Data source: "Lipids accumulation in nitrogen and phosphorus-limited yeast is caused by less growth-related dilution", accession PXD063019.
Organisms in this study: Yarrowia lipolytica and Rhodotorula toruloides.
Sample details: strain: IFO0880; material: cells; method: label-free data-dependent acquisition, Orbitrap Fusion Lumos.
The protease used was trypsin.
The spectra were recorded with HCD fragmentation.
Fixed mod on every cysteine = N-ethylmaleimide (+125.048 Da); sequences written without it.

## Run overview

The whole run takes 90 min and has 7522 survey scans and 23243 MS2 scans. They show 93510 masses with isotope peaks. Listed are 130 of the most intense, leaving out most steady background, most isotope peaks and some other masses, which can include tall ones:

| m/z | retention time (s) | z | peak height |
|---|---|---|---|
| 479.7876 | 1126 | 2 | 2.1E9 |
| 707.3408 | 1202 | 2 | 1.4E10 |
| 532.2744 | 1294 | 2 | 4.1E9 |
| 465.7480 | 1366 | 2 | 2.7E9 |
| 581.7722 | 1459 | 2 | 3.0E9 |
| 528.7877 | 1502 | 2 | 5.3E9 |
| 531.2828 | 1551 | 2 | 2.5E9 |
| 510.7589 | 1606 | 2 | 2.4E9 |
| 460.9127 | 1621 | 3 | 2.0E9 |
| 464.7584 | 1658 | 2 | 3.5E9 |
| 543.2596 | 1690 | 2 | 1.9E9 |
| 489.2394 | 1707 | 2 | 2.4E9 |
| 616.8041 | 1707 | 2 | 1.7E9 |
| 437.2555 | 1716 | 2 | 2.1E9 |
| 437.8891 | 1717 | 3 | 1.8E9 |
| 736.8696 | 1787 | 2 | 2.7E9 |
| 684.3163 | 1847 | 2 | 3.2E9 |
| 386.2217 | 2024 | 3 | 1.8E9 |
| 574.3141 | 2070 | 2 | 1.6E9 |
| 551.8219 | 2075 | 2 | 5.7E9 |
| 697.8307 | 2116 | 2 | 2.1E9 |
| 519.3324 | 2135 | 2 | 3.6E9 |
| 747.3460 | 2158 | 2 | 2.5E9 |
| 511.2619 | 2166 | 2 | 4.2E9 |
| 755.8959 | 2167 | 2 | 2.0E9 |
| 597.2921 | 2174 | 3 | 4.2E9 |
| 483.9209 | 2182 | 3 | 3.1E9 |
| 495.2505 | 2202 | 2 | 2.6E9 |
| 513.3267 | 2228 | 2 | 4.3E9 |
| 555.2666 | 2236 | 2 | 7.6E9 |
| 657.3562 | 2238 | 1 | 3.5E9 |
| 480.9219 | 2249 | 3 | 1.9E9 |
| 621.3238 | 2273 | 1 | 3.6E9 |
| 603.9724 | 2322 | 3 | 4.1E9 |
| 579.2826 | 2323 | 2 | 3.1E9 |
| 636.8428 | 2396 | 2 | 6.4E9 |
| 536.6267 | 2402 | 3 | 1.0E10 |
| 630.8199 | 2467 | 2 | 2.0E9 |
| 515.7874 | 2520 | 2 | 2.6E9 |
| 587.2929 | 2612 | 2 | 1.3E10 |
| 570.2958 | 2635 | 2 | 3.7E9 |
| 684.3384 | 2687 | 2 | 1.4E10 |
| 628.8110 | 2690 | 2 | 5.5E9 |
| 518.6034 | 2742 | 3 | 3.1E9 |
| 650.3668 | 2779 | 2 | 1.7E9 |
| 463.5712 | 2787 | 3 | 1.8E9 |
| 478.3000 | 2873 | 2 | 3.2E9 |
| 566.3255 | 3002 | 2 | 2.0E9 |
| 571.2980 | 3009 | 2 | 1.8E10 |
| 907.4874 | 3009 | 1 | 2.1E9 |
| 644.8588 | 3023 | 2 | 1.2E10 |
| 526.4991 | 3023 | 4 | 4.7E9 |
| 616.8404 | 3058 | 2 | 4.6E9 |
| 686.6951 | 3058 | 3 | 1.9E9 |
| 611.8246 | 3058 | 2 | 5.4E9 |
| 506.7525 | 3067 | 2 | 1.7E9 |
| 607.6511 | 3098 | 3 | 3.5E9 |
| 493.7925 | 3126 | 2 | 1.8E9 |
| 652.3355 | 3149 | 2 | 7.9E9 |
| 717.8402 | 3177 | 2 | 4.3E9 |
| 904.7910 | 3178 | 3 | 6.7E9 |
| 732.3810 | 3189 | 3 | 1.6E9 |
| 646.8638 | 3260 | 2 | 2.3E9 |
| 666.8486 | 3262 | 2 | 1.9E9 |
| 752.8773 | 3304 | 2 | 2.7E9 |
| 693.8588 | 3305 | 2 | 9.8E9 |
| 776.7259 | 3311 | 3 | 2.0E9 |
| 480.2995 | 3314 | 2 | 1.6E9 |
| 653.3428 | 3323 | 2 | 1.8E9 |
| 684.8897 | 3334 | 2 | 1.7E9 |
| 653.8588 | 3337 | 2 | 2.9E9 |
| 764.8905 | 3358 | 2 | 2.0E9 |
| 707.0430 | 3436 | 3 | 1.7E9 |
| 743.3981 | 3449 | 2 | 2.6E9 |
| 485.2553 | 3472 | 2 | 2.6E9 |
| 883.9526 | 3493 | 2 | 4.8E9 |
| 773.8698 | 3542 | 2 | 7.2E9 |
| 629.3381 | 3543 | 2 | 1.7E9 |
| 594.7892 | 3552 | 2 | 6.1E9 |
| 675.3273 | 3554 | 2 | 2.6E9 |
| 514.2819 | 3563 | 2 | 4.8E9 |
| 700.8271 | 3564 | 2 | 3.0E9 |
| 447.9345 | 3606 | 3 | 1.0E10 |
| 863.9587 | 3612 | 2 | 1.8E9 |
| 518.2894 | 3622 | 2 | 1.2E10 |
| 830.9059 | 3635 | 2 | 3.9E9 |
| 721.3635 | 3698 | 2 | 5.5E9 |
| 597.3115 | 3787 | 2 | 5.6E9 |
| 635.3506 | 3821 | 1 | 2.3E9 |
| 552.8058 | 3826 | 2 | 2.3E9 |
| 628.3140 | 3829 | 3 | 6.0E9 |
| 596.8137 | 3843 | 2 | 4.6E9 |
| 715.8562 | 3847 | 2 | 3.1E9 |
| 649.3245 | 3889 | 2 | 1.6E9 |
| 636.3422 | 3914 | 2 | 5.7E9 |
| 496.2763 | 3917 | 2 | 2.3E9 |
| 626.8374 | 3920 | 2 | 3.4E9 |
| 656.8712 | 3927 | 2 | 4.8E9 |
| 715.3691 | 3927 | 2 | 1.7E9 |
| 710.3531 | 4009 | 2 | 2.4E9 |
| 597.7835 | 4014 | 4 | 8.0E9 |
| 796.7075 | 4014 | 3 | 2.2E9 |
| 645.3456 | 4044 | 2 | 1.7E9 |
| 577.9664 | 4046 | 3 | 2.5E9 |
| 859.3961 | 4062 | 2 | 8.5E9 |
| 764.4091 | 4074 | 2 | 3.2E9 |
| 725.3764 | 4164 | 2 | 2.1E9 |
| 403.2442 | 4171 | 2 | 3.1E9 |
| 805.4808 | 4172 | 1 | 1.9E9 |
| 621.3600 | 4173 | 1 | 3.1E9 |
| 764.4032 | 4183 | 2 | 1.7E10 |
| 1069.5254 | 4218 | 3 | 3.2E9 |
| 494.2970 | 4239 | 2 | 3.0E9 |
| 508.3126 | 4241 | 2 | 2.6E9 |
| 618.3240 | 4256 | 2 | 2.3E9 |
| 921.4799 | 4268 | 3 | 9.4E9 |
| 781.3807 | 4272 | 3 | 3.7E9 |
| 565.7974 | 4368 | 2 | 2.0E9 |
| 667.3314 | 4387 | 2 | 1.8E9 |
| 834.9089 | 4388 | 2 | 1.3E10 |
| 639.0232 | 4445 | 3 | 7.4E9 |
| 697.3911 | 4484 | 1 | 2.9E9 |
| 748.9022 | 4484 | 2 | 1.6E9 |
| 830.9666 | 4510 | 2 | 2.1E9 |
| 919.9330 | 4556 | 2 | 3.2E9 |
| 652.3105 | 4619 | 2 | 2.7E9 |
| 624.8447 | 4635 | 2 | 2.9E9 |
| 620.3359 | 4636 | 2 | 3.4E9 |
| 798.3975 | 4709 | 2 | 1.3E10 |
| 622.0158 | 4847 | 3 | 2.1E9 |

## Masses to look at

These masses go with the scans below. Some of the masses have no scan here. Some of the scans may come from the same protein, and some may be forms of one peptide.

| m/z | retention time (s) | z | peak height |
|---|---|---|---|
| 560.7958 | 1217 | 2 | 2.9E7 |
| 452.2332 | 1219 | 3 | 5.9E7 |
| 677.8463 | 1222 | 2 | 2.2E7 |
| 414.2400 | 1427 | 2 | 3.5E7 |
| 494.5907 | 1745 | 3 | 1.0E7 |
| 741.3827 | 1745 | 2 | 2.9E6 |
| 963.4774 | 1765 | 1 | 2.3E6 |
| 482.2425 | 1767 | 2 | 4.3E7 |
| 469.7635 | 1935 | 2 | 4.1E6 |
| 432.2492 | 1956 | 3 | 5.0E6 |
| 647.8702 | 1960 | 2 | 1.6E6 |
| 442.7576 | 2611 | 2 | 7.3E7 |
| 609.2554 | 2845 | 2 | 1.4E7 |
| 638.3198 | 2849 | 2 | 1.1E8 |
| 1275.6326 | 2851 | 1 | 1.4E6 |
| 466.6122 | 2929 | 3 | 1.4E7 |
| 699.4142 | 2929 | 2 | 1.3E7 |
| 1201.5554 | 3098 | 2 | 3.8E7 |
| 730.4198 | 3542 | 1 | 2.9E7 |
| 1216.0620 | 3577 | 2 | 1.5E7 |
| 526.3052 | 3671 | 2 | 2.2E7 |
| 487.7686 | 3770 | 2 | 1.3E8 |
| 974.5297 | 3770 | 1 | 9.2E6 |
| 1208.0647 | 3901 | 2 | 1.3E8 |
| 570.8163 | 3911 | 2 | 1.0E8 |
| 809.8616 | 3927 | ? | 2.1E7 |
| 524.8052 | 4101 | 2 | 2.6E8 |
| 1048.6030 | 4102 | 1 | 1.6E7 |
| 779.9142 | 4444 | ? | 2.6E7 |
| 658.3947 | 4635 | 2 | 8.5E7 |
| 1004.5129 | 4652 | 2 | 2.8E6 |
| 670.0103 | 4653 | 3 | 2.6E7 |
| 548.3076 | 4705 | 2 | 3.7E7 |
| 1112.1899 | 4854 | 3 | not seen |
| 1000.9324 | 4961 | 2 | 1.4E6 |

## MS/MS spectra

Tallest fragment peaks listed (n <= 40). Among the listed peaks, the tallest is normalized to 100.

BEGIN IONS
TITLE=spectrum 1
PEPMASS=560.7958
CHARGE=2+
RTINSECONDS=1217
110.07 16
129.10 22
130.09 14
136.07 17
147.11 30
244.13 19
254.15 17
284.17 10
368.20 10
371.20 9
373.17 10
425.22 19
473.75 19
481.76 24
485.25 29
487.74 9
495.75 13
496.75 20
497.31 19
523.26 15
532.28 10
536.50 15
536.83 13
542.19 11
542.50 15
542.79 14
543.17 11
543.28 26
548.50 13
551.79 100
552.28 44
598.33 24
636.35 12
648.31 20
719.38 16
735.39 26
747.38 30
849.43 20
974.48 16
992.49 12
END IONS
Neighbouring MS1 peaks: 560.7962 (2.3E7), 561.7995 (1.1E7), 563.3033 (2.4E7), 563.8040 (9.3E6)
Proposed sequence: GTLNHLNSHK [99%]
Peak labels: precursor-H2O++ (551.79); precursor-NH3++ (552.28); y1 (147.11); y4 (485.25); y6 (735.39); y5 (598.33); y8++ (481.76); y1-H2O (129.10); y7 (849.43); y7++ (425.22); b3-H2O (254.15); immonium H (110.07); b9 (974.48); b5 (523.26); y1-NH3 (130.09); b6 (636.35); y6++ (368.20); y9++ (532.28); y2 (284.17); y3 (371.20); b9++ (487.74)

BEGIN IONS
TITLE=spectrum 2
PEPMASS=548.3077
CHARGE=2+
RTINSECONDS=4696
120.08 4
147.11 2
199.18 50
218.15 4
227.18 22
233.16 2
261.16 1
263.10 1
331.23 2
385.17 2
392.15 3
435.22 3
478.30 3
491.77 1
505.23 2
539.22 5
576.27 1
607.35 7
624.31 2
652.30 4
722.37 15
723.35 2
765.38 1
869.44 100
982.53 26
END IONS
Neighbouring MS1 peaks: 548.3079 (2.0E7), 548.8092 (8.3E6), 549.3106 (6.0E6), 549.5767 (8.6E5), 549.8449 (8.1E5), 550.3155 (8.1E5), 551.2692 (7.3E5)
Proposed sequence: ILFDEFIAK [99%]
Peak labels: y7 (869.44); a2 (199.18); y8 (982.53); b2 (227.18); y6 (722.37); y5 (607.35); int(FDEF) (539.22); immonium F (120.08); y2 (218.15); int(FDE) (392.15); y4 (478.30); y7++ (435.22); y3 (331.23); y1 (147.11); int(LFDE) (505.23); int(LF-CO) (233.16); int(FD) (263.10); int(LF) (261.16); y8++ (491.77); b6 (765.38)

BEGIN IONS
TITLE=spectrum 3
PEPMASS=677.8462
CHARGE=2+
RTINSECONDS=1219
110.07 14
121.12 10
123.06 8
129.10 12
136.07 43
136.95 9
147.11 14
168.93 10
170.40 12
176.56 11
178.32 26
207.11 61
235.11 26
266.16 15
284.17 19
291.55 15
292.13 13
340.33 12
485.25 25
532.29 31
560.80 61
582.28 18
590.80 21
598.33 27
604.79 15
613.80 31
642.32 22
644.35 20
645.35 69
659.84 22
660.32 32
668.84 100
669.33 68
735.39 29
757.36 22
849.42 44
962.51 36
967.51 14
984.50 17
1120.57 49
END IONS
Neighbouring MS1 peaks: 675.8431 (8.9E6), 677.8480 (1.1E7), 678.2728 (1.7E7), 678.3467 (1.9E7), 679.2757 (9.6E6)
Against scan 1, this peptide measures about 234.10 Da heavier. Recurring here: scan 1's y1, y2, y4, y5, y6, y7 and y9++. Shifted by that mass, divided by the ion's charge: scan 1's b5 to 757.36 (b7 here), b9++ to 604.79 (b11++ here).
Proposed sequence: AYGTLNHLNSHK [99%]
Peak labels: precursor-H2O++ (668.84); precursor-NH3++ (669.33); y10++ (560.80); a2 (207.11); y10 (1120.57); y7 (849.42); immonium Y (136.07); y8 (962.51); y9++ (532.29); y6 (735.39); y5 (598.33); b2 (235.11); y4 (485.25); y11++ (642.32); b7 (757.36); y2 (284.17); b9 (984.50); b11++ (604.79); y2-H2O (266.16); y1 (147.11); immonium H (110.07); b3 (292.13); y1-H2O (129.10)

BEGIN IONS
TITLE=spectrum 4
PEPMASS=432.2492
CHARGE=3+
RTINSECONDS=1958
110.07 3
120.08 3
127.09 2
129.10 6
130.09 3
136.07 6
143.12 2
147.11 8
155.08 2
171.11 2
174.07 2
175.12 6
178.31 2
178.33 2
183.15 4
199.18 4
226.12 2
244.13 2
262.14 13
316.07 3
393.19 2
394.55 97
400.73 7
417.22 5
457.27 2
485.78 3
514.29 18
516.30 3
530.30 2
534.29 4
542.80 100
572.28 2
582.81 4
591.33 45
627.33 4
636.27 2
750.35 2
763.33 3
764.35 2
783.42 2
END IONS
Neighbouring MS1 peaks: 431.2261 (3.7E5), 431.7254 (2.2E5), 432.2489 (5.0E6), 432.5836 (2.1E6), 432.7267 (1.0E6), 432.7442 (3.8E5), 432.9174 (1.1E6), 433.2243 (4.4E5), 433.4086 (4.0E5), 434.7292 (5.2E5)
Proposed sequence: LPGGGLGVQAGGRR [99%]
Peak labels: y12++ (542.80); y13+++ (394.55); y13++ (591.33); y11++ (514.29); y8++ (400.73); y1 (175.12); y13-NH3++ (582.81); a2 (183.15); y12-NH3++ (534.29); y6-NH3 (627.33); y10++ (485.78); y5 (516.30); y9++ (457.27); int(GL-CO) (143.12); int(PG) (155.08); y8-NH3 (783.42); int(GL) (171.11); int(PG-CO) (127.09)

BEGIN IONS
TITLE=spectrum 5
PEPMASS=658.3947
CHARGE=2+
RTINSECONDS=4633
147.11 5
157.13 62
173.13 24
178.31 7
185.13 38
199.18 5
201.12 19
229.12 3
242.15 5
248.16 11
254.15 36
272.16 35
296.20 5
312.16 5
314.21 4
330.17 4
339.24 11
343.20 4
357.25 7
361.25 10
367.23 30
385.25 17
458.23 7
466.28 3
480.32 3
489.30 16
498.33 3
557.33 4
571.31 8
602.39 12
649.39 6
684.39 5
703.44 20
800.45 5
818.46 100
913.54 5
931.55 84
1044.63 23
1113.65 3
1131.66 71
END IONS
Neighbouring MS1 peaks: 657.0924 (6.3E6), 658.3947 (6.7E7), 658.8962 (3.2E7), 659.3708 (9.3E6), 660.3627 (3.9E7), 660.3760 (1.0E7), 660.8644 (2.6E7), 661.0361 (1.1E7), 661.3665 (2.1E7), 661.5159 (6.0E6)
Proposed sequence: ALSLIDTIQITK [99%]
Peak labels: y7 (818.46); y8 (931.55); y10 (1131.66); a2 (157.13); b2 (185.13); b3-H2O (254.15); b3 (272.16); b4-H2O (367.23); int(LS-CO) (173.13); y9 (1044.63); y6 (703.44); int(LS) (201.12); b4 (385.25); y4 (489.30); y5 (602.39); y2 (248.16); y3 (361.25); a4 (357.25); int(DTIQ) (458.23); precursor-H2O++ (649.39); int(IQ) (242.15); int(LSL-H2O) (296.20); y1 (147.11); int(IDT-H2O) (312.16); y8-H2O (913.54); y7-H2O (800.45); int(LSL) (314.21); int(TIQ) (343.20); y10-H2O++ (557.33); int(IDT) (330.17); b5-H2O (480.32); y8++ (466.28); b5 (498.33); y10-H2O (1113.65); int(ID) (229.12)

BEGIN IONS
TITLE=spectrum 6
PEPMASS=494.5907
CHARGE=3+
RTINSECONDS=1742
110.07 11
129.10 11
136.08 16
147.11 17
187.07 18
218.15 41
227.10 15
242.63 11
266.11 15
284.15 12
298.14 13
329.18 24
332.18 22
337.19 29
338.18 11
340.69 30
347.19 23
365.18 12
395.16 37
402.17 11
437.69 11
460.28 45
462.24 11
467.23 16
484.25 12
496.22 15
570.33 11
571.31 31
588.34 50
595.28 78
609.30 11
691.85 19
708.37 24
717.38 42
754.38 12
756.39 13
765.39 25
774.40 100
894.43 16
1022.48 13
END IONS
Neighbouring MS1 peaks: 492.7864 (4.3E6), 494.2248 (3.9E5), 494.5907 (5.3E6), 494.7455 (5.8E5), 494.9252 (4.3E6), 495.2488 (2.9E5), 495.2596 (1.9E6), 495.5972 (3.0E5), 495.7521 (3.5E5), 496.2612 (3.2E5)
Proposed sequence: VTHEQLGEQIEAK [99%]
Peak labels: y7 (774.40); b5 (595.28); y5 (588.34); y4 (460.28); y6 (717.38); y2 (218.15); y5-NH3 (571.31); b7 (765.39); b6 (708.37); y3-H2O (329.18); y3 (347.19); y12++ (691.85); int(GE) (187.07); y1 (147.11); b8 (894.43); b4 (467.23); int(THEQ) (496.22); b5++ (298.14); y7-H2O (756.39); b9 (1022.48); y5-H2O (570.33); immonium H (110.07); b3 (338.18); y1-H2O (129.10)

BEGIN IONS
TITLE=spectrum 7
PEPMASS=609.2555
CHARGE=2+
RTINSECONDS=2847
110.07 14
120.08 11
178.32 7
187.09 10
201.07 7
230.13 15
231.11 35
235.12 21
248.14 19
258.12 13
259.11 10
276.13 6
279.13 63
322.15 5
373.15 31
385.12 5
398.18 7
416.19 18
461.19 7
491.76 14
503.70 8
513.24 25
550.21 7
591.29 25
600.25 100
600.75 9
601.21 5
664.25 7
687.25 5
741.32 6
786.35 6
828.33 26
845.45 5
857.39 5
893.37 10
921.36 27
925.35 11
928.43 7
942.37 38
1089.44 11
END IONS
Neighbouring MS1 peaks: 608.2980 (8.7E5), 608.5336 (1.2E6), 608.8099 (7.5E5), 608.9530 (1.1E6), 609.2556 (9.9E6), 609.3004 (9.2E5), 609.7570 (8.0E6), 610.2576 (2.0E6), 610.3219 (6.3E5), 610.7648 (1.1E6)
Proposed sequence: QFNCSPHPY [99%]
Peak labels: precursor-H2O++ (600.25); y2 (279.13); y7 (942.37); b3-NH3 (373.15); b7-H2O (921.36); y6 (828.33); y4 (513.24); int(PH) (235.12); a2 (248.14); y3 (416.19); immonium H (110.07); b2-H2O (258.12); immonium F (120.08); y7-NH3 (925.35); y8 (1089.44); b2-NH3 (259.11); y3-H2O (398.18); b7-H2O++ (461.19); int(CSPH) (550.21); b2 (276.13); int(SPH) (322.15); b4-NH3 (601.21); b5-H2O (687.25)

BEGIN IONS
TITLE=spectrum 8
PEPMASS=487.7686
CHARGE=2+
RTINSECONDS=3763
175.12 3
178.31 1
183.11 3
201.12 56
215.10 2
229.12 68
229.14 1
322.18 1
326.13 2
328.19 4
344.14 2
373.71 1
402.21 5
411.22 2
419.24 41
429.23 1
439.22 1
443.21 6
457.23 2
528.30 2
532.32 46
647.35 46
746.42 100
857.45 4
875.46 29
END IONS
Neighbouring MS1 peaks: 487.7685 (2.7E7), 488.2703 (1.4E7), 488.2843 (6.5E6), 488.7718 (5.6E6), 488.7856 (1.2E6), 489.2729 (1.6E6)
Proposed sequence: VEVDIPFR [99%]
Peak labels: y6 (746.42); b2 (229.12); a2 (201.12); y5 (647.35); y4 (532.32); y3 (419.24); y7 (875.46); b4 (443.21); y3-NH3 (402.21); b3 (328.19); y7-H2O (857.45); y1 (175.12); int(EVDI) (457.23); int(VD) (215.10); int(EVD) (344.14); int(EVD-H2O) (326.13); y6++ (373.71); y2 (322.18); y7-H2O++ (429.23)

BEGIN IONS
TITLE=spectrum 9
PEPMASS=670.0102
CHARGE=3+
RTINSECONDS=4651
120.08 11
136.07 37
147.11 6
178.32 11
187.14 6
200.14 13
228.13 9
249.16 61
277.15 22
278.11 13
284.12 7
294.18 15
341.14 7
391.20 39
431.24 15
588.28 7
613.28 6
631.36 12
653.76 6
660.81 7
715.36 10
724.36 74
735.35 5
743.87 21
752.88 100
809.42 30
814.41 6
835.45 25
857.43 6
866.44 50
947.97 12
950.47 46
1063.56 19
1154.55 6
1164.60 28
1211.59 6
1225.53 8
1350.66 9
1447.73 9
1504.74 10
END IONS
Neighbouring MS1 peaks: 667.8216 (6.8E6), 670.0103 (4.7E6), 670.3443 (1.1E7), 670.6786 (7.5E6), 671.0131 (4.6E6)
Proposed sequence: LYNLGPGETLDGFTVHFK [99%]
Peak labels: y14++ (752.88); y13++ (724.36); a2 (249.16); y16++ (866.44); y8 (950.47); b3 (391.20); immonium Y (136.07); y15++ (809.42); y10 (1164.60); y7 (835.45); b2 (277.15); y14-H2O++ (743.87); y9 (1063.56); y3 (431.24); y2 (294.18); int(YN) (278.11); int(NL-CO) (200.14); y17++ (947.97); y5 (631.36); immonium F (120.08); y14 (1504.74); y13 (1447.73); int(NL) (228.13); y12 (1350.66); int(GPGE) (341.14); int(PGE) (284.12); int(PGETLD) (613.28); y1 (147.11); y16-H2O++ (857.43)

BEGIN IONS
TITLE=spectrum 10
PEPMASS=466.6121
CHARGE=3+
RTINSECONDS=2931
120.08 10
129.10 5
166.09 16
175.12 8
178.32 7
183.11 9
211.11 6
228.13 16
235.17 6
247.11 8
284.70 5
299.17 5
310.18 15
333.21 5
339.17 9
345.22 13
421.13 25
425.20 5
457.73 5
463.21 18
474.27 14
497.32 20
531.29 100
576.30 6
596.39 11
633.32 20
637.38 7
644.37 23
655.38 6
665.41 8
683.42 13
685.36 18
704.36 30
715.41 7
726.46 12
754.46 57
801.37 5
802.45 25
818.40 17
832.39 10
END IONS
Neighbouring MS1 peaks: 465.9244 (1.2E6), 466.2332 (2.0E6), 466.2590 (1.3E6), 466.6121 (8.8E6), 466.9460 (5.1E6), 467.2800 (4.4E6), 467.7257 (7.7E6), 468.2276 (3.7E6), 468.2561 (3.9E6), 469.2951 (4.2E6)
Proposed sequence: VRQLVSAIGEAVR [99%]
Peak labels: y5 (531.29); b7 (754.46); y8 (802.45); y6 (644.37); b4 (497.32); y4 (474.27); y3 (345.22); b6 (683.42); a7 (726.46); b5 (596.39); b2-NH3++ (120.08); b6-H2O (665.41); y1 (175.12); y7 (715.41); b6-H2O++ (333.21)

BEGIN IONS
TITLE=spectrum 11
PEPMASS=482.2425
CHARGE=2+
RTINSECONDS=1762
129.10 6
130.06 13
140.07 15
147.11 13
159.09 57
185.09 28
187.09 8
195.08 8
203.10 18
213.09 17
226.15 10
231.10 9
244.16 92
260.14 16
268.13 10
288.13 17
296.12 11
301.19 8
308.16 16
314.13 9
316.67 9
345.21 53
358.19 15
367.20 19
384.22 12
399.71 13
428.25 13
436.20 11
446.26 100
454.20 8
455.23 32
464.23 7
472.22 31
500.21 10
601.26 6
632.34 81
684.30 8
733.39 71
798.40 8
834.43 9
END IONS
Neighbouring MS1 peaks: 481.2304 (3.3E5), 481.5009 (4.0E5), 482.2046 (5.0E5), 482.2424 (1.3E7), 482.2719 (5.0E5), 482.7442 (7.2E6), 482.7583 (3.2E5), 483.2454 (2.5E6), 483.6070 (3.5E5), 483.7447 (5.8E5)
Proposed sequence: ETTWTTPK [99%]
Peak labels: y4 (446.26); y2 (244.16); y5 (632.34); y6 (733.39); immonium W (159.09); y3 (345.21); y6++ (367.20); a2 (203.10); b2-H2O (213.09); int(TW) (288.13); int(TW-CO) (260.14); y5-NH3++ (308.16); y6-H2O++ (358.19); y4-H2O (428.25); y1 (147.11); y2-H2O (226.15); b4-H2O (500.21); b2 (231.10); y7 (834.43); y5++ (316.67); b3-H2O (314.13); y1-H2O (129.10); b5-H2O (601.26)

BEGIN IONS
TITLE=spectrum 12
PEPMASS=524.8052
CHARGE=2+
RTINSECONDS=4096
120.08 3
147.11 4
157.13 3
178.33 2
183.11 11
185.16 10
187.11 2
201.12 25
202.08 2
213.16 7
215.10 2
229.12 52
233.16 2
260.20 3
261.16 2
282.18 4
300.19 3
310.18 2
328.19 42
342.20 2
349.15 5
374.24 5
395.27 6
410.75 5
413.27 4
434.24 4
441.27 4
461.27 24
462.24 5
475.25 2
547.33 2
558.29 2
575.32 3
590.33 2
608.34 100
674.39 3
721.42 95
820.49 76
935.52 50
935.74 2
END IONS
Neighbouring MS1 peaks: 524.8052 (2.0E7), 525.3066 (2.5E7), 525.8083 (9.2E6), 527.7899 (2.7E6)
Proposed sequence: LDVLFSNIK [99%]
Peak labels: y5 (608.34); y6 (721.42); y7 (820.49); b2 (229.12); y8 (935.52); b3 (328.19); a2 (201.12); y4 (461.27); int(VL-CO) (185.16); int(VL) (213.16); y7++ (410.75); int(FSN) (349.15); y3 (374.24); int(LFSN) (462.24); b4 (441.27); y1 (147.11); a4 (413.27); a3 (300.19); immonium F (120.08); y2 (260.20); int(DVLF) (475.25); y5-H2O (590.33); b3-H2O (310.18); int(DV-CO) (187.11); int(LF-CO) (233.16); int(SN) (202.08); int(LF) (261.16); int(DV) (215.10)

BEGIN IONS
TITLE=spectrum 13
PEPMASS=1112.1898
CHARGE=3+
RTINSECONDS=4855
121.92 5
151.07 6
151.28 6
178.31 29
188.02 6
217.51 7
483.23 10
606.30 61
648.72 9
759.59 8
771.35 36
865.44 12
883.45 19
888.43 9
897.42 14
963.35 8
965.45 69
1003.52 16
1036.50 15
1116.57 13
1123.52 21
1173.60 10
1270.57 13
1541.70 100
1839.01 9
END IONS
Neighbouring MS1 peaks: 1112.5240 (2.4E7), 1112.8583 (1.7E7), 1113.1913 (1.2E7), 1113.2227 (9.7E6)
Proposed sequence: GQHVGPLDAQLGM(ox)YGGPVPSSFSAPFDPYGNR [90%]
Peak labels: y14 (1541.70); y8 (965.45); y5 (606.30); y14++ (771.35); y10 (1123.52); b11 (1116.57); b12 (1173.60); y8++ (483.23); b18-H2O++ (888.43)

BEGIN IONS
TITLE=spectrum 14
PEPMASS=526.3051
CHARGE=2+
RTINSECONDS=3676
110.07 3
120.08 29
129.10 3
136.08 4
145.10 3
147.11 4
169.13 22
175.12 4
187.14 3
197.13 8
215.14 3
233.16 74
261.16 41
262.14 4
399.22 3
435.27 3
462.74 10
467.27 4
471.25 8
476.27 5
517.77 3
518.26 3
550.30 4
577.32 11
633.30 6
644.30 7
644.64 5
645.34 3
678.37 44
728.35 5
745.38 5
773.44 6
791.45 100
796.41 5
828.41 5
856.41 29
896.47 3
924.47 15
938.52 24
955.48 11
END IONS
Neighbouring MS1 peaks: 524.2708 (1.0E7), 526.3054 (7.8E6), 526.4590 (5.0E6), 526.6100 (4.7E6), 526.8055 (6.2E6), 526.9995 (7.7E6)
Proposed sequence: LFLTTTLDK [99%]
Peak labels: y7 (791.45); a2 (233.16); y6 (678.37); b2 (261.16); immonium F (120.08); y8 (938.52); y5 (577.32); int(LT-H2O) (197.13); y7-H2O (773.44); y4 (476.27); y2 (262.14); y1 (147.11); y1-H2O (129.10); int(LT) (215.14); int(LT-CO) (187.14)

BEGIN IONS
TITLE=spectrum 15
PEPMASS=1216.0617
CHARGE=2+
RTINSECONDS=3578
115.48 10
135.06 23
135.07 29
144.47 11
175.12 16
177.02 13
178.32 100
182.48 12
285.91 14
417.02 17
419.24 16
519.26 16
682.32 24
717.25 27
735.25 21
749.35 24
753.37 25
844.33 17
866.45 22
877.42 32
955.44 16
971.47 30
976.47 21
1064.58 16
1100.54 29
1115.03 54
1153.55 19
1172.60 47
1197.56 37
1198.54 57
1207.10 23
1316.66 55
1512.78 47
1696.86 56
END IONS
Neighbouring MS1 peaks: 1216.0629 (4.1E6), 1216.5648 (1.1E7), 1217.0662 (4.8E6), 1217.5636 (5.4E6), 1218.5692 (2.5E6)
Proposed sequence: DSPM(ox)GSGSPSPVGSPVVGADGSAPFR [90%]
Peak labels: y18 (1696.86); y14 (1316.66); y24++ (1115.03); y12 (1172.60); y16 (1512.78); y9 (877.42); b8-H2O (717.25); y7 (749.35); y10 (976.47); b8 (735.25); y1 (175.12); y3 (419.24)

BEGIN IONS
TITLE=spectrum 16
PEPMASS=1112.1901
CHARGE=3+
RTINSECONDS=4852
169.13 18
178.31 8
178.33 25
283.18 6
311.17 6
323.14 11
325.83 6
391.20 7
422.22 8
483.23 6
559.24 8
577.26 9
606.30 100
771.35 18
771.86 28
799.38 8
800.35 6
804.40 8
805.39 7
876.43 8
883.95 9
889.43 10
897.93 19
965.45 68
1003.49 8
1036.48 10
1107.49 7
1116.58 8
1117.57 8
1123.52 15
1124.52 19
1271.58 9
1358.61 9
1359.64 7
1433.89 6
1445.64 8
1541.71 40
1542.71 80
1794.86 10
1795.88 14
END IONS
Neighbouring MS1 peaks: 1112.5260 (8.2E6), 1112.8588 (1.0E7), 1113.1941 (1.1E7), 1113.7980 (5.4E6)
Same precursor as scan 13 and at about the same time. The peaks in common include that scan's b11, y5, y8, y8++, y10, y14 and y14++.
Proposed sequence: GQHVGPLDAQLGM(ox)YGGPVPSSFSAPFDPYGNR [90%]
Peak labels: y5 (606.30); y8 (965.45); y14 (1541.71); y14++ 13C (771.86); y17++ (897.93); y10 13C (1124.52); y14++ (771.35); y10 (1123.52); b3 (323.14); y17 (1794.86); y9 (1036.48); int(PSSFSA) (577.26); b16++ (799.38); b11 (1116.58); b11 13C (1117.57); b4 (422.22); b10 (1003.49); b8 (804.40); y8++ (483.23); int(GGPV) (311.17)

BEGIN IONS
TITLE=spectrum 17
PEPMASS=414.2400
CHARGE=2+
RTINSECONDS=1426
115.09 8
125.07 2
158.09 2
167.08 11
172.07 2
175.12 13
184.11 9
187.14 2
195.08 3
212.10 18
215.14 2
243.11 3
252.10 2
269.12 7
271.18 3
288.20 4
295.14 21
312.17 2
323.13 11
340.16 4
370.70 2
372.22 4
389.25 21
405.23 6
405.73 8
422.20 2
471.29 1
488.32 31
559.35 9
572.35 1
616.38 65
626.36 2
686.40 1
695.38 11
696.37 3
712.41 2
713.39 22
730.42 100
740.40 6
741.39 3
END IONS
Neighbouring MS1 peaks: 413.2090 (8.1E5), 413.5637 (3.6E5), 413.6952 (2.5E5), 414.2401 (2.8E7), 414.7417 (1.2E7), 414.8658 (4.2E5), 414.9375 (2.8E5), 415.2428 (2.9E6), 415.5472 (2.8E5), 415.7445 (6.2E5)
Proposed sequence: no peptide assigned

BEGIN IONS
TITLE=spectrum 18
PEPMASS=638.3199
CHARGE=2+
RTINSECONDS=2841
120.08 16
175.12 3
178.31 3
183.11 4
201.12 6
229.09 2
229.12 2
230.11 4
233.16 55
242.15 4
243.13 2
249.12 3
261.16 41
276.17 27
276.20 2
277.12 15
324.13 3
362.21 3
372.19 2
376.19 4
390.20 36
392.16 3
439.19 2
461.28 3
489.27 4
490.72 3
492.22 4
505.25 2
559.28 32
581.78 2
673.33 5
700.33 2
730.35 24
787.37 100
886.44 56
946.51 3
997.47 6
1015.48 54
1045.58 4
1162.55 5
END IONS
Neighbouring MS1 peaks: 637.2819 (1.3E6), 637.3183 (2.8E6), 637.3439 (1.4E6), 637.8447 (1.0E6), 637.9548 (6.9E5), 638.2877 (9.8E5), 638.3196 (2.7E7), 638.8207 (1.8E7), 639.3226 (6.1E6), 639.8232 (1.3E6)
Proposed sequence: LFEVGGNPADTR [99%]
Peak labels: y8 (787.37); y9 (886.44); a2 (233.16); y10 (1015.48); b2 (261.16); b3 (390.20); y5 (559.28); y2 (276.17); y7 (730.35); immonium F (120.08); int(FE) (277.12); int(EV-CO) (201.12); y10-H2O (997.47); y11 (1162.55); y6 (673.33); b4 (489.27); int(FEV) (376.19); a4 (461.28); a3 (362.21); int(FE-CO) (249.12); y1 (175.12); int(GGN) (229.09); int(EV) (229.12); b3-H2O (372.19); b7-NH3 (700.33)

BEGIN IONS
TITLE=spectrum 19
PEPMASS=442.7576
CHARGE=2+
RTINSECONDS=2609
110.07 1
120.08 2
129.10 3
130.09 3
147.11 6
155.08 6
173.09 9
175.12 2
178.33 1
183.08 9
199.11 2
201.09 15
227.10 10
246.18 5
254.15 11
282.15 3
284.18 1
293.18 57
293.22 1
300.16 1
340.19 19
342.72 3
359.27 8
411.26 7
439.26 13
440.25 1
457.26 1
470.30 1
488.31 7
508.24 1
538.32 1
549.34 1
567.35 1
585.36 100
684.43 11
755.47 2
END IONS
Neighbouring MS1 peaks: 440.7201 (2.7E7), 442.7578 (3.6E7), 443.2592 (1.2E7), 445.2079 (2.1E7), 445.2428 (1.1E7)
Proposed sequence: EAVPLDLK [50%]; alternatively EAVLPDLK [15%]
Peak labels, taking the likeliest candidate: y5 (585.36); y5++ (293.18); b2 (201.09); int(PLDL) (439.26); y6 (684.43); b2-H2O (183.08); a2 (173.09); y4 (488.31); y1 (147.11); y6++ (342.72); b3-H2O (282.15); y1-NH3 (130.09); y1-H2O (129.10); y7 (755.47); y5-H2O (567.35); b3 (300.16); y5-H2O++ (284.18); y4-H2O (470.30)

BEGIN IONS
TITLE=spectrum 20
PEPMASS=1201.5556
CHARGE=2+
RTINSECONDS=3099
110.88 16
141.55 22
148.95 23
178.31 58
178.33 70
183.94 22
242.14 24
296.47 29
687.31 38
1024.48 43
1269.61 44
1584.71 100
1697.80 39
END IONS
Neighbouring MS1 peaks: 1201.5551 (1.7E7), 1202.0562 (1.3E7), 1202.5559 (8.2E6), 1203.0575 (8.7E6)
Proposed sequence: ESINNFLGGNSGSTGSTGSTGTGATK [60%]
Peak labels: y19 (1584.71); y15 (1269.61); y12 (1024.48); y20 (1697.80); b6-H2O (687.31)

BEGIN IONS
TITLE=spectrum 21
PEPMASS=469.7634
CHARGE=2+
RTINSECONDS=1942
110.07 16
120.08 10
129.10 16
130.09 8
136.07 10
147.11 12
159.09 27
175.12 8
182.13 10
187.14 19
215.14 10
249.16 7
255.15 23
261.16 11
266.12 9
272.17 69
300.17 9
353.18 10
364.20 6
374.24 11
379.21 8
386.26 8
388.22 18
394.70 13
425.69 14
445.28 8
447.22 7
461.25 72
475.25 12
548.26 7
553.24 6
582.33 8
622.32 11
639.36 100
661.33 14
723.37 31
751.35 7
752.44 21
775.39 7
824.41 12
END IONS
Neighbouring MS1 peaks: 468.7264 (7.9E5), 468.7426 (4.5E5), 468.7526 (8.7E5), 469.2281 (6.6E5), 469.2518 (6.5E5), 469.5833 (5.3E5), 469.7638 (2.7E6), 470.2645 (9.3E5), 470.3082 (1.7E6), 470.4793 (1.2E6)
Proposed sequence: WIGHALGGK [99%]
Peak labels: y7 (639.36); precursor-NH3++ (461.25); a2 (272.17); immonium W (159.09); y8 (752.44); y1-H2O (129.10); immonium H (110.07); y1 (147.11); y3 (261.16); y4 (374.24); b2 (300.17); int(GHA) (266.12); int(IGHA) (379.21); y6 (582.33); y5 (445.28); y1-NH3 (130.09)

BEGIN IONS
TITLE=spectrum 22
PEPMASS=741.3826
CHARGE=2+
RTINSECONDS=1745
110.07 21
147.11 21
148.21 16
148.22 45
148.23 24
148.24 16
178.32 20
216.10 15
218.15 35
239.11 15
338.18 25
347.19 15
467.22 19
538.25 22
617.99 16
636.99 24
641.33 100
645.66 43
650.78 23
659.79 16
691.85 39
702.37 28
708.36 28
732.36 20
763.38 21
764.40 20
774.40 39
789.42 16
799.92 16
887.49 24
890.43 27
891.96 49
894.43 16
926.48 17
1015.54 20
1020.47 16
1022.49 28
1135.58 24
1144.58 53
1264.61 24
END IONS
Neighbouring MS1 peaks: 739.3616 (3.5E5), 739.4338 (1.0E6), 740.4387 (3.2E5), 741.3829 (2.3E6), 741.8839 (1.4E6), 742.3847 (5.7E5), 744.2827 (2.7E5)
Same neutral mass as scan 6, in a different charge state and at about the same time. The peaks in common include that scan's b6, b8, b9, y1, y2, y3, y7 and y12++.
Proposed sequence: VTHEQLGEQIEAK [99%]
Peak labels: y11++ (641.33); y10 (1144.58); y7 (774.40); y12++ (691.85); y2 (218.15); b9 (1022.49); b6 (708.36); b3 (338.18); b10 (1135.58); y8 (887.49); b11 (1264.61); immonium H (110.07); y1 (147.11); y9 (1015.54); b4 (467.22); b8 (894.43); int(TH) (239.11); y3 (347.19)

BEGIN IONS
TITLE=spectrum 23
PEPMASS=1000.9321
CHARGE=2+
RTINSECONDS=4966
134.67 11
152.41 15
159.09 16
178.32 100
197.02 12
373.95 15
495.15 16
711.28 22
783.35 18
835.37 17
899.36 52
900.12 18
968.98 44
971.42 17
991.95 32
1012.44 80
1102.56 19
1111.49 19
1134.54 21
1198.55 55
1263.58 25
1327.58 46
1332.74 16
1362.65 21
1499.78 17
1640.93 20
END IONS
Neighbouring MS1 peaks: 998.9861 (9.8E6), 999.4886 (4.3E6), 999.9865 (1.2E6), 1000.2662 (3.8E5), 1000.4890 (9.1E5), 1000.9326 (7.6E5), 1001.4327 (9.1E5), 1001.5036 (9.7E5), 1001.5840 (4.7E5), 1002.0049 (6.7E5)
Proposed sequence: WSEGDVESVLSTMEEM(ox)R [60%]; alternatively WSEGDVESVLSTM(ox)EEMR [30%]
Peak labels, taking the likeliest candidate: y8 (1012.44); y10 (1198.55); y7 (899.36); y11 (1327.58); y11-CH4SO (1263.58); y5 (711.28); y10-CH4SO (1134.54); y12-CH4SO (1362.65); b9-H2O (971.42); immonium W (159.09)

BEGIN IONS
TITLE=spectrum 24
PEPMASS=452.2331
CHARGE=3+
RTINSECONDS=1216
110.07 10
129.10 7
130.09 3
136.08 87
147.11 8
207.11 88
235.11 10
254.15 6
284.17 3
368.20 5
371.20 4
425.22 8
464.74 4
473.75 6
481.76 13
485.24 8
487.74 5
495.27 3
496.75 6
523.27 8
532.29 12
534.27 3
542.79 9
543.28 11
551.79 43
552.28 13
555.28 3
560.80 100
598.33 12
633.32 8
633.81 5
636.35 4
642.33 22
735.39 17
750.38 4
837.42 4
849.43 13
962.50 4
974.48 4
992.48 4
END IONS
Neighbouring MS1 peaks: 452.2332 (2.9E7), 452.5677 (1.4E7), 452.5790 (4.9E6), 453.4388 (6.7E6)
Same neutral mass as scan 3, in a different charge state and at about the same time. Recurring here: scan 3's y4, y5, y6, y7, y8, y9++, y10++ and y11++.
Proposed sequence: AYGTLNHLNSHK [99%]
Peak labels: y10++ (560.80); a2 (207.11); immonium Y (136.08); y10-H2O++ (551.79); y11++ (642.33); y6 (735.39); y8++ (481.76); y10-NH3++ (552.28); y7 (849.43); y5 (598.33); y9++ (532.29); immonium H (110.07); b2 (235.11); y7++ (425.22); y1 (147.11); y11-H2O++ (633.32); y4 (485.24); y1-H2O (129.10); y11-NH3++ (633.81); y6++ (368.20); y3 (371.20); y8 (962.50); y2 (284.17); y1-NH3 (130.09)

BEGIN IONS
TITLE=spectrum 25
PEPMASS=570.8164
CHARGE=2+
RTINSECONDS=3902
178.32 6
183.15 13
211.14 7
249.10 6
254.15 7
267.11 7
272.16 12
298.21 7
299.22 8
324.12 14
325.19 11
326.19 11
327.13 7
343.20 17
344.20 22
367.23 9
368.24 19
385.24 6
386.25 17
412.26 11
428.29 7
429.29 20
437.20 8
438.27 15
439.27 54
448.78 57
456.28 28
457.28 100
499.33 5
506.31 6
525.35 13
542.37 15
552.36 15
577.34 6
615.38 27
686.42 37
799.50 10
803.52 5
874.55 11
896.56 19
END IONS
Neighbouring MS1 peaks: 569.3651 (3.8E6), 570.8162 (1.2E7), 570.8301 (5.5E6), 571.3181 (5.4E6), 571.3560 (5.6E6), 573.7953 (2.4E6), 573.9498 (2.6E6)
Proposed sequence: EDPLAGLQLGK [90%]
Peak labels: y9++ (448.78); y7 (686.42); y6 (615.38); y9 (896.56); b3-H2O (324.12); y8 (799.50); b4-H2O (437.20)

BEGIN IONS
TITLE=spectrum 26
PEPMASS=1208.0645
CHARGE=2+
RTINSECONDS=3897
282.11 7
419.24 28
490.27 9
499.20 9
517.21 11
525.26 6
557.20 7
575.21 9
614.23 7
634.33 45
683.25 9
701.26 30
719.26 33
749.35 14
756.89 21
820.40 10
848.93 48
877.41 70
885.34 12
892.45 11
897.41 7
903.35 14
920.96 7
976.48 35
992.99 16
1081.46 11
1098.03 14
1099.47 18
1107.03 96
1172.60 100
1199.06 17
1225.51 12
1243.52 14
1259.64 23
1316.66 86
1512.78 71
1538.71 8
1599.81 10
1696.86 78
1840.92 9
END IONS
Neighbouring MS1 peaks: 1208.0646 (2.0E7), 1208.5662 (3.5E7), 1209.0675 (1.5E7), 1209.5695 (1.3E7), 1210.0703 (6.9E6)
Against scan 15, this peptide measures about 15.99 Da lighter. Recurring here: scan 15's y3, y7, y9, y10, y12, y14, y16 and y18. Shifted by that mass, divided by the ion's charge: scan 15's b8 to 719.26, y24++ to 1107.03.
Proposed sequence: DSPMGSGSPSPVGSPVVGADGSAPFR [99%]
Peak labels: y12 (1172.60); y24++ (1107.03); y14 (1316.66); y18 (1696.86); y16 (1512.78); y9 (877.41); y18++ (848.93); y6 (634.33); y10 (976.48); b8 (719.26); b8-H2O (701.26); y3 (419.24); y13 (1259.64); y16++ (756.89); b12 (1099.47); precursor-H2O++ (1199.06); y22++ (992.99); b10 (903.35); y24-H2O++ (1098.03); y7 (749.35); b14 (1243.52); b10-H2O (885.34); b14-H2O (1225.51); b12-H2O (1081.46); y19++ (892.45); int(PMGSGS) (517.21); y17 (1599.81); y20 (1840.92); y4 (490.27); b6 (575.21); b17 (1538.71); b3-H2O (282.11); b7-H2O (614.23); b6-H2O (557.20); y20++ (920.96); int(PSPVGS) (525.26)

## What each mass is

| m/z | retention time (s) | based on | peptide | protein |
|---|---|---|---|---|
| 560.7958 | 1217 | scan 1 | GTLNHLNSHK | BY PROTMAP: gi|647396889|emb|CDR39553.1| RHTO0S04e06370g1_1 [Rhodosporidium toruloides] (A0A0K3C495) |
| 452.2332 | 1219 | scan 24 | AYGTLNHLNSHK | BY PROTMAP: gi|647396889|emb|CDR39553.1| RHTO0S04e06370g1_1 [Rhodosporidium toruloides] (A0A0K3C495) |
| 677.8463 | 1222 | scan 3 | AYGTLNHLNSHK | BY PROTMAP: gi|647396889|emb|CDR39553.1| RHTO0S04e06370g1_1 [Rhodosporidium toruloides] (A0A0K3C495) |
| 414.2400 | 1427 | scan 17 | unknown | - |
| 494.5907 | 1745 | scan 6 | VTHEQLGEQIEAK | FACT complex subunit (A0A2T0ABX2) |
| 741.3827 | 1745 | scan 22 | VTHEQLGEQIEAK | FACT complex subunit (A0A2T0ABX2) |
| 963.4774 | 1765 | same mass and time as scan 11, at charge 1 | ETTWTTPK | Formin binding protein (A0A511KDQ1) |
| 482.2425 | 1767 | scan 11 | ETTWTTPK | Formin binding protein (A0A511KDQ1) |
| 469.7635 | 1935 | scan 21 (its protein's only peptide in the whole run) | WIGHALGGK | BY PROTMAP: gi|472580564|gb|EMS18353.1| MFS efflux transporter [Rhodosporidium toruloides NP11] gi|647403523|emb|CDR49626.1| RHTO0S29e00188g1_1 [Rhodosporidium toruloides] (A0A0K3CNA1) (rests on one peptide) |
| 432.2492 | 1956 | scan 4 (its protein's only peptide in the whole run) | LPGGGLGVQAGGRR | RHTO0S12e04148g1_1 (A0A061BAL8) (rests on one peptide) |
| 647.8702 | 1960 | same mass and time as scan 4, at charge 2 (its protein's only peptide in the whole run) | LPGGGLGVQAGGRR | RHTO0S12e04148g1_1 (A0A061BAL8) (rests on one peptide) |
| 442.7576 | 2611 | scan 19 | EAVPLDLK (uncertain) | - |
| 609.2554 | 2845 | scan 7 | QFNCSPHPY | Serine/threonine-protein phosphatase (A0A061B287) |
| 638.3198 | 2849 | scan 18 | LFEVGGNPADTR | Serine/threonine-protein phosphatase (A0A061B287) |
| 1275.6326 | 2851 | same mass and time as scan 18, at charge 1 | LFEVGGNPADTR | Serine/threonine-protein phosphatase (A0A061B287) |
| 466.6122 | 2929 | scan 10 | VRQLVSAIGEAVR | Proteophosphoglycan ppg4 (A0A0K3CJA1) |
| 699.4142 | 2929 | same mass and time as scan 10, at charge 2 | VRQLVSAIGEAVR | Proteophosphoglycan ppg4 (A0A0K3CJA1) |
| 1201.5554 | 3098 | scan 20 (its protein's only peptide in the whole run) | ESINNFLGGNSGSTGSTGSTGTGATK (uncertain) | Heat shock protein 9/12-domain-containing protein (A0A1D8NFG2), if the peptide is right (rests on one peptide) |
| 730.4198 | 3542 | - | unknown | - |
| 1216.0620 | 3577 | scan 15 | DSPM(ox)GSGSPSPVGSPVVGADGSAPFR | Serine/threonine-protein phosphatase (A0A061B287) |
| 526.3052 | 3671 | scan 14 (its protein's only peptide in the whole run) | LFLTTTLDK | Cytidine deaminase-like protein (A0A0K3CRD6) (rests on one peptide) |
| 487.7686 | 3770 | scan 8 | VEVDIPFR | FACT complex subunit (A0A2T0ABX2) |
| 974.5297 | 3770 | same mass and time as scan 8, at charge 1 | VEVDIPFR | FACT complex subunit (A0A2T0ABX2) |
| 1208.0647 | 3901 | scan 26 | DSPMGSGSPSPVGSPVVGADGSAPFR | Serine/threonine-protein phosphatase (A0A061B287) |
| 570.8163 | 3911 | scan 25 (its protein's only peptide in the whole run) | EDPLAGLQLGK | Protein CASP (A0A0K3CBP1) (rests on one peptide) |
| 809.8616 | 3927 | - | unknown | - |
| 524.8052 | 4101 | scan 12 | LDVLFSNIK | FACT complex subunit (A0A2T0ABX2) |
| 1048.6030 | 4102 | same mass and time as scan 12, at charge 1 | LDVLFSNIK | FACT complex subunit (A0A2T0ABX2) |
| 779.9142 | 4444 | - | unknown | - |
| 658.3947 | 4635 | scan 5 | ALSLIDTIQITK | FACT complex subunit (A0A2T0ABX2) |
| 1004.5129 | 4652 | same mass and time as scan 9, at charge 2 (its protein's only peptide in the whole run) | LYNLGPGETLDGFTVHFK | SNF5 / SMARCB1 / INI1-domain containing protein (A0A0K3CK67) (rests on one peptide) |
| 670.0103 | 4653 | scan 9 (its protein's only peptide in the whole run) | LYNLGPGETLDGFTVHFK | SNF5 / SMARCB1 / INI1-domain containing protein (A0A0K3CK67) (rests on one peptide) |
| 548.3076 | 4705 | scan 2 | ILFDEFIAK | Formin binding protein (A0A511KDQ1) |
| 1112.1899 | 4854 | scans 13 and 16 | GQHVGPLDAQLGM(ox)YGGPVPSSFSAPFDPYGNR | BY PROTMAP: gi|647396889|emb|CDR39553.1| RHTO0S04e06370g1_1 [Rhodosporidium toruloides] (A0A0K3C495) |
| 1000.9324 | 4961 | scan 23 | WSEGDVESVLSTMEEM(ox)R (site uncertain) | Proteophosphoglycan ppg4 (A0A0K3CJA1) |

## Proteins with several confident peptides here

- Scans 1, 3, 13, 16 and 24: 3 peptides of BY PROTMAP: gi|647396889|emb|CDR39553.1| RHTO0S04e06370g1_1 [Rhodosporidium toruloides] (FGENESH: predicted gene_1.265, A0A0K3C495). These scans cover residues 403-414 and 527-558 of its 685 residues.
- Scans 2 and 11: 2 peptides of Formin binding protein (Rt10032_c03g1551, A0A511KDQ1). These scans cover residues 93-100 and 314-322 of its 746 residues.
- Scans 5, 6, 8, 12 and 22: 4 peptides of FACT complex subunit (AAT19DRAFT_13541, A0A2T0ABX2). These scans cover residues 196-208, 388-399, 680-688 and 782-789 of its 1009 residues.
- Scans 7, 15, 18 and 26: 3 peptides of Serine/threonine-protein phosphatase (RHTO0S_06e06348g, A0A061B287). These scans cover residues 134-145, 366-374 and 589-614 of its 692 residues.
- Scans 10 and 23: 2 peptides of Proteophosphoglycan ppg4 (FGENESH: predicted gene_6.49, A0A0K3CJA1). These scans cover residues 347-363 and 373-385 of its 606 residues.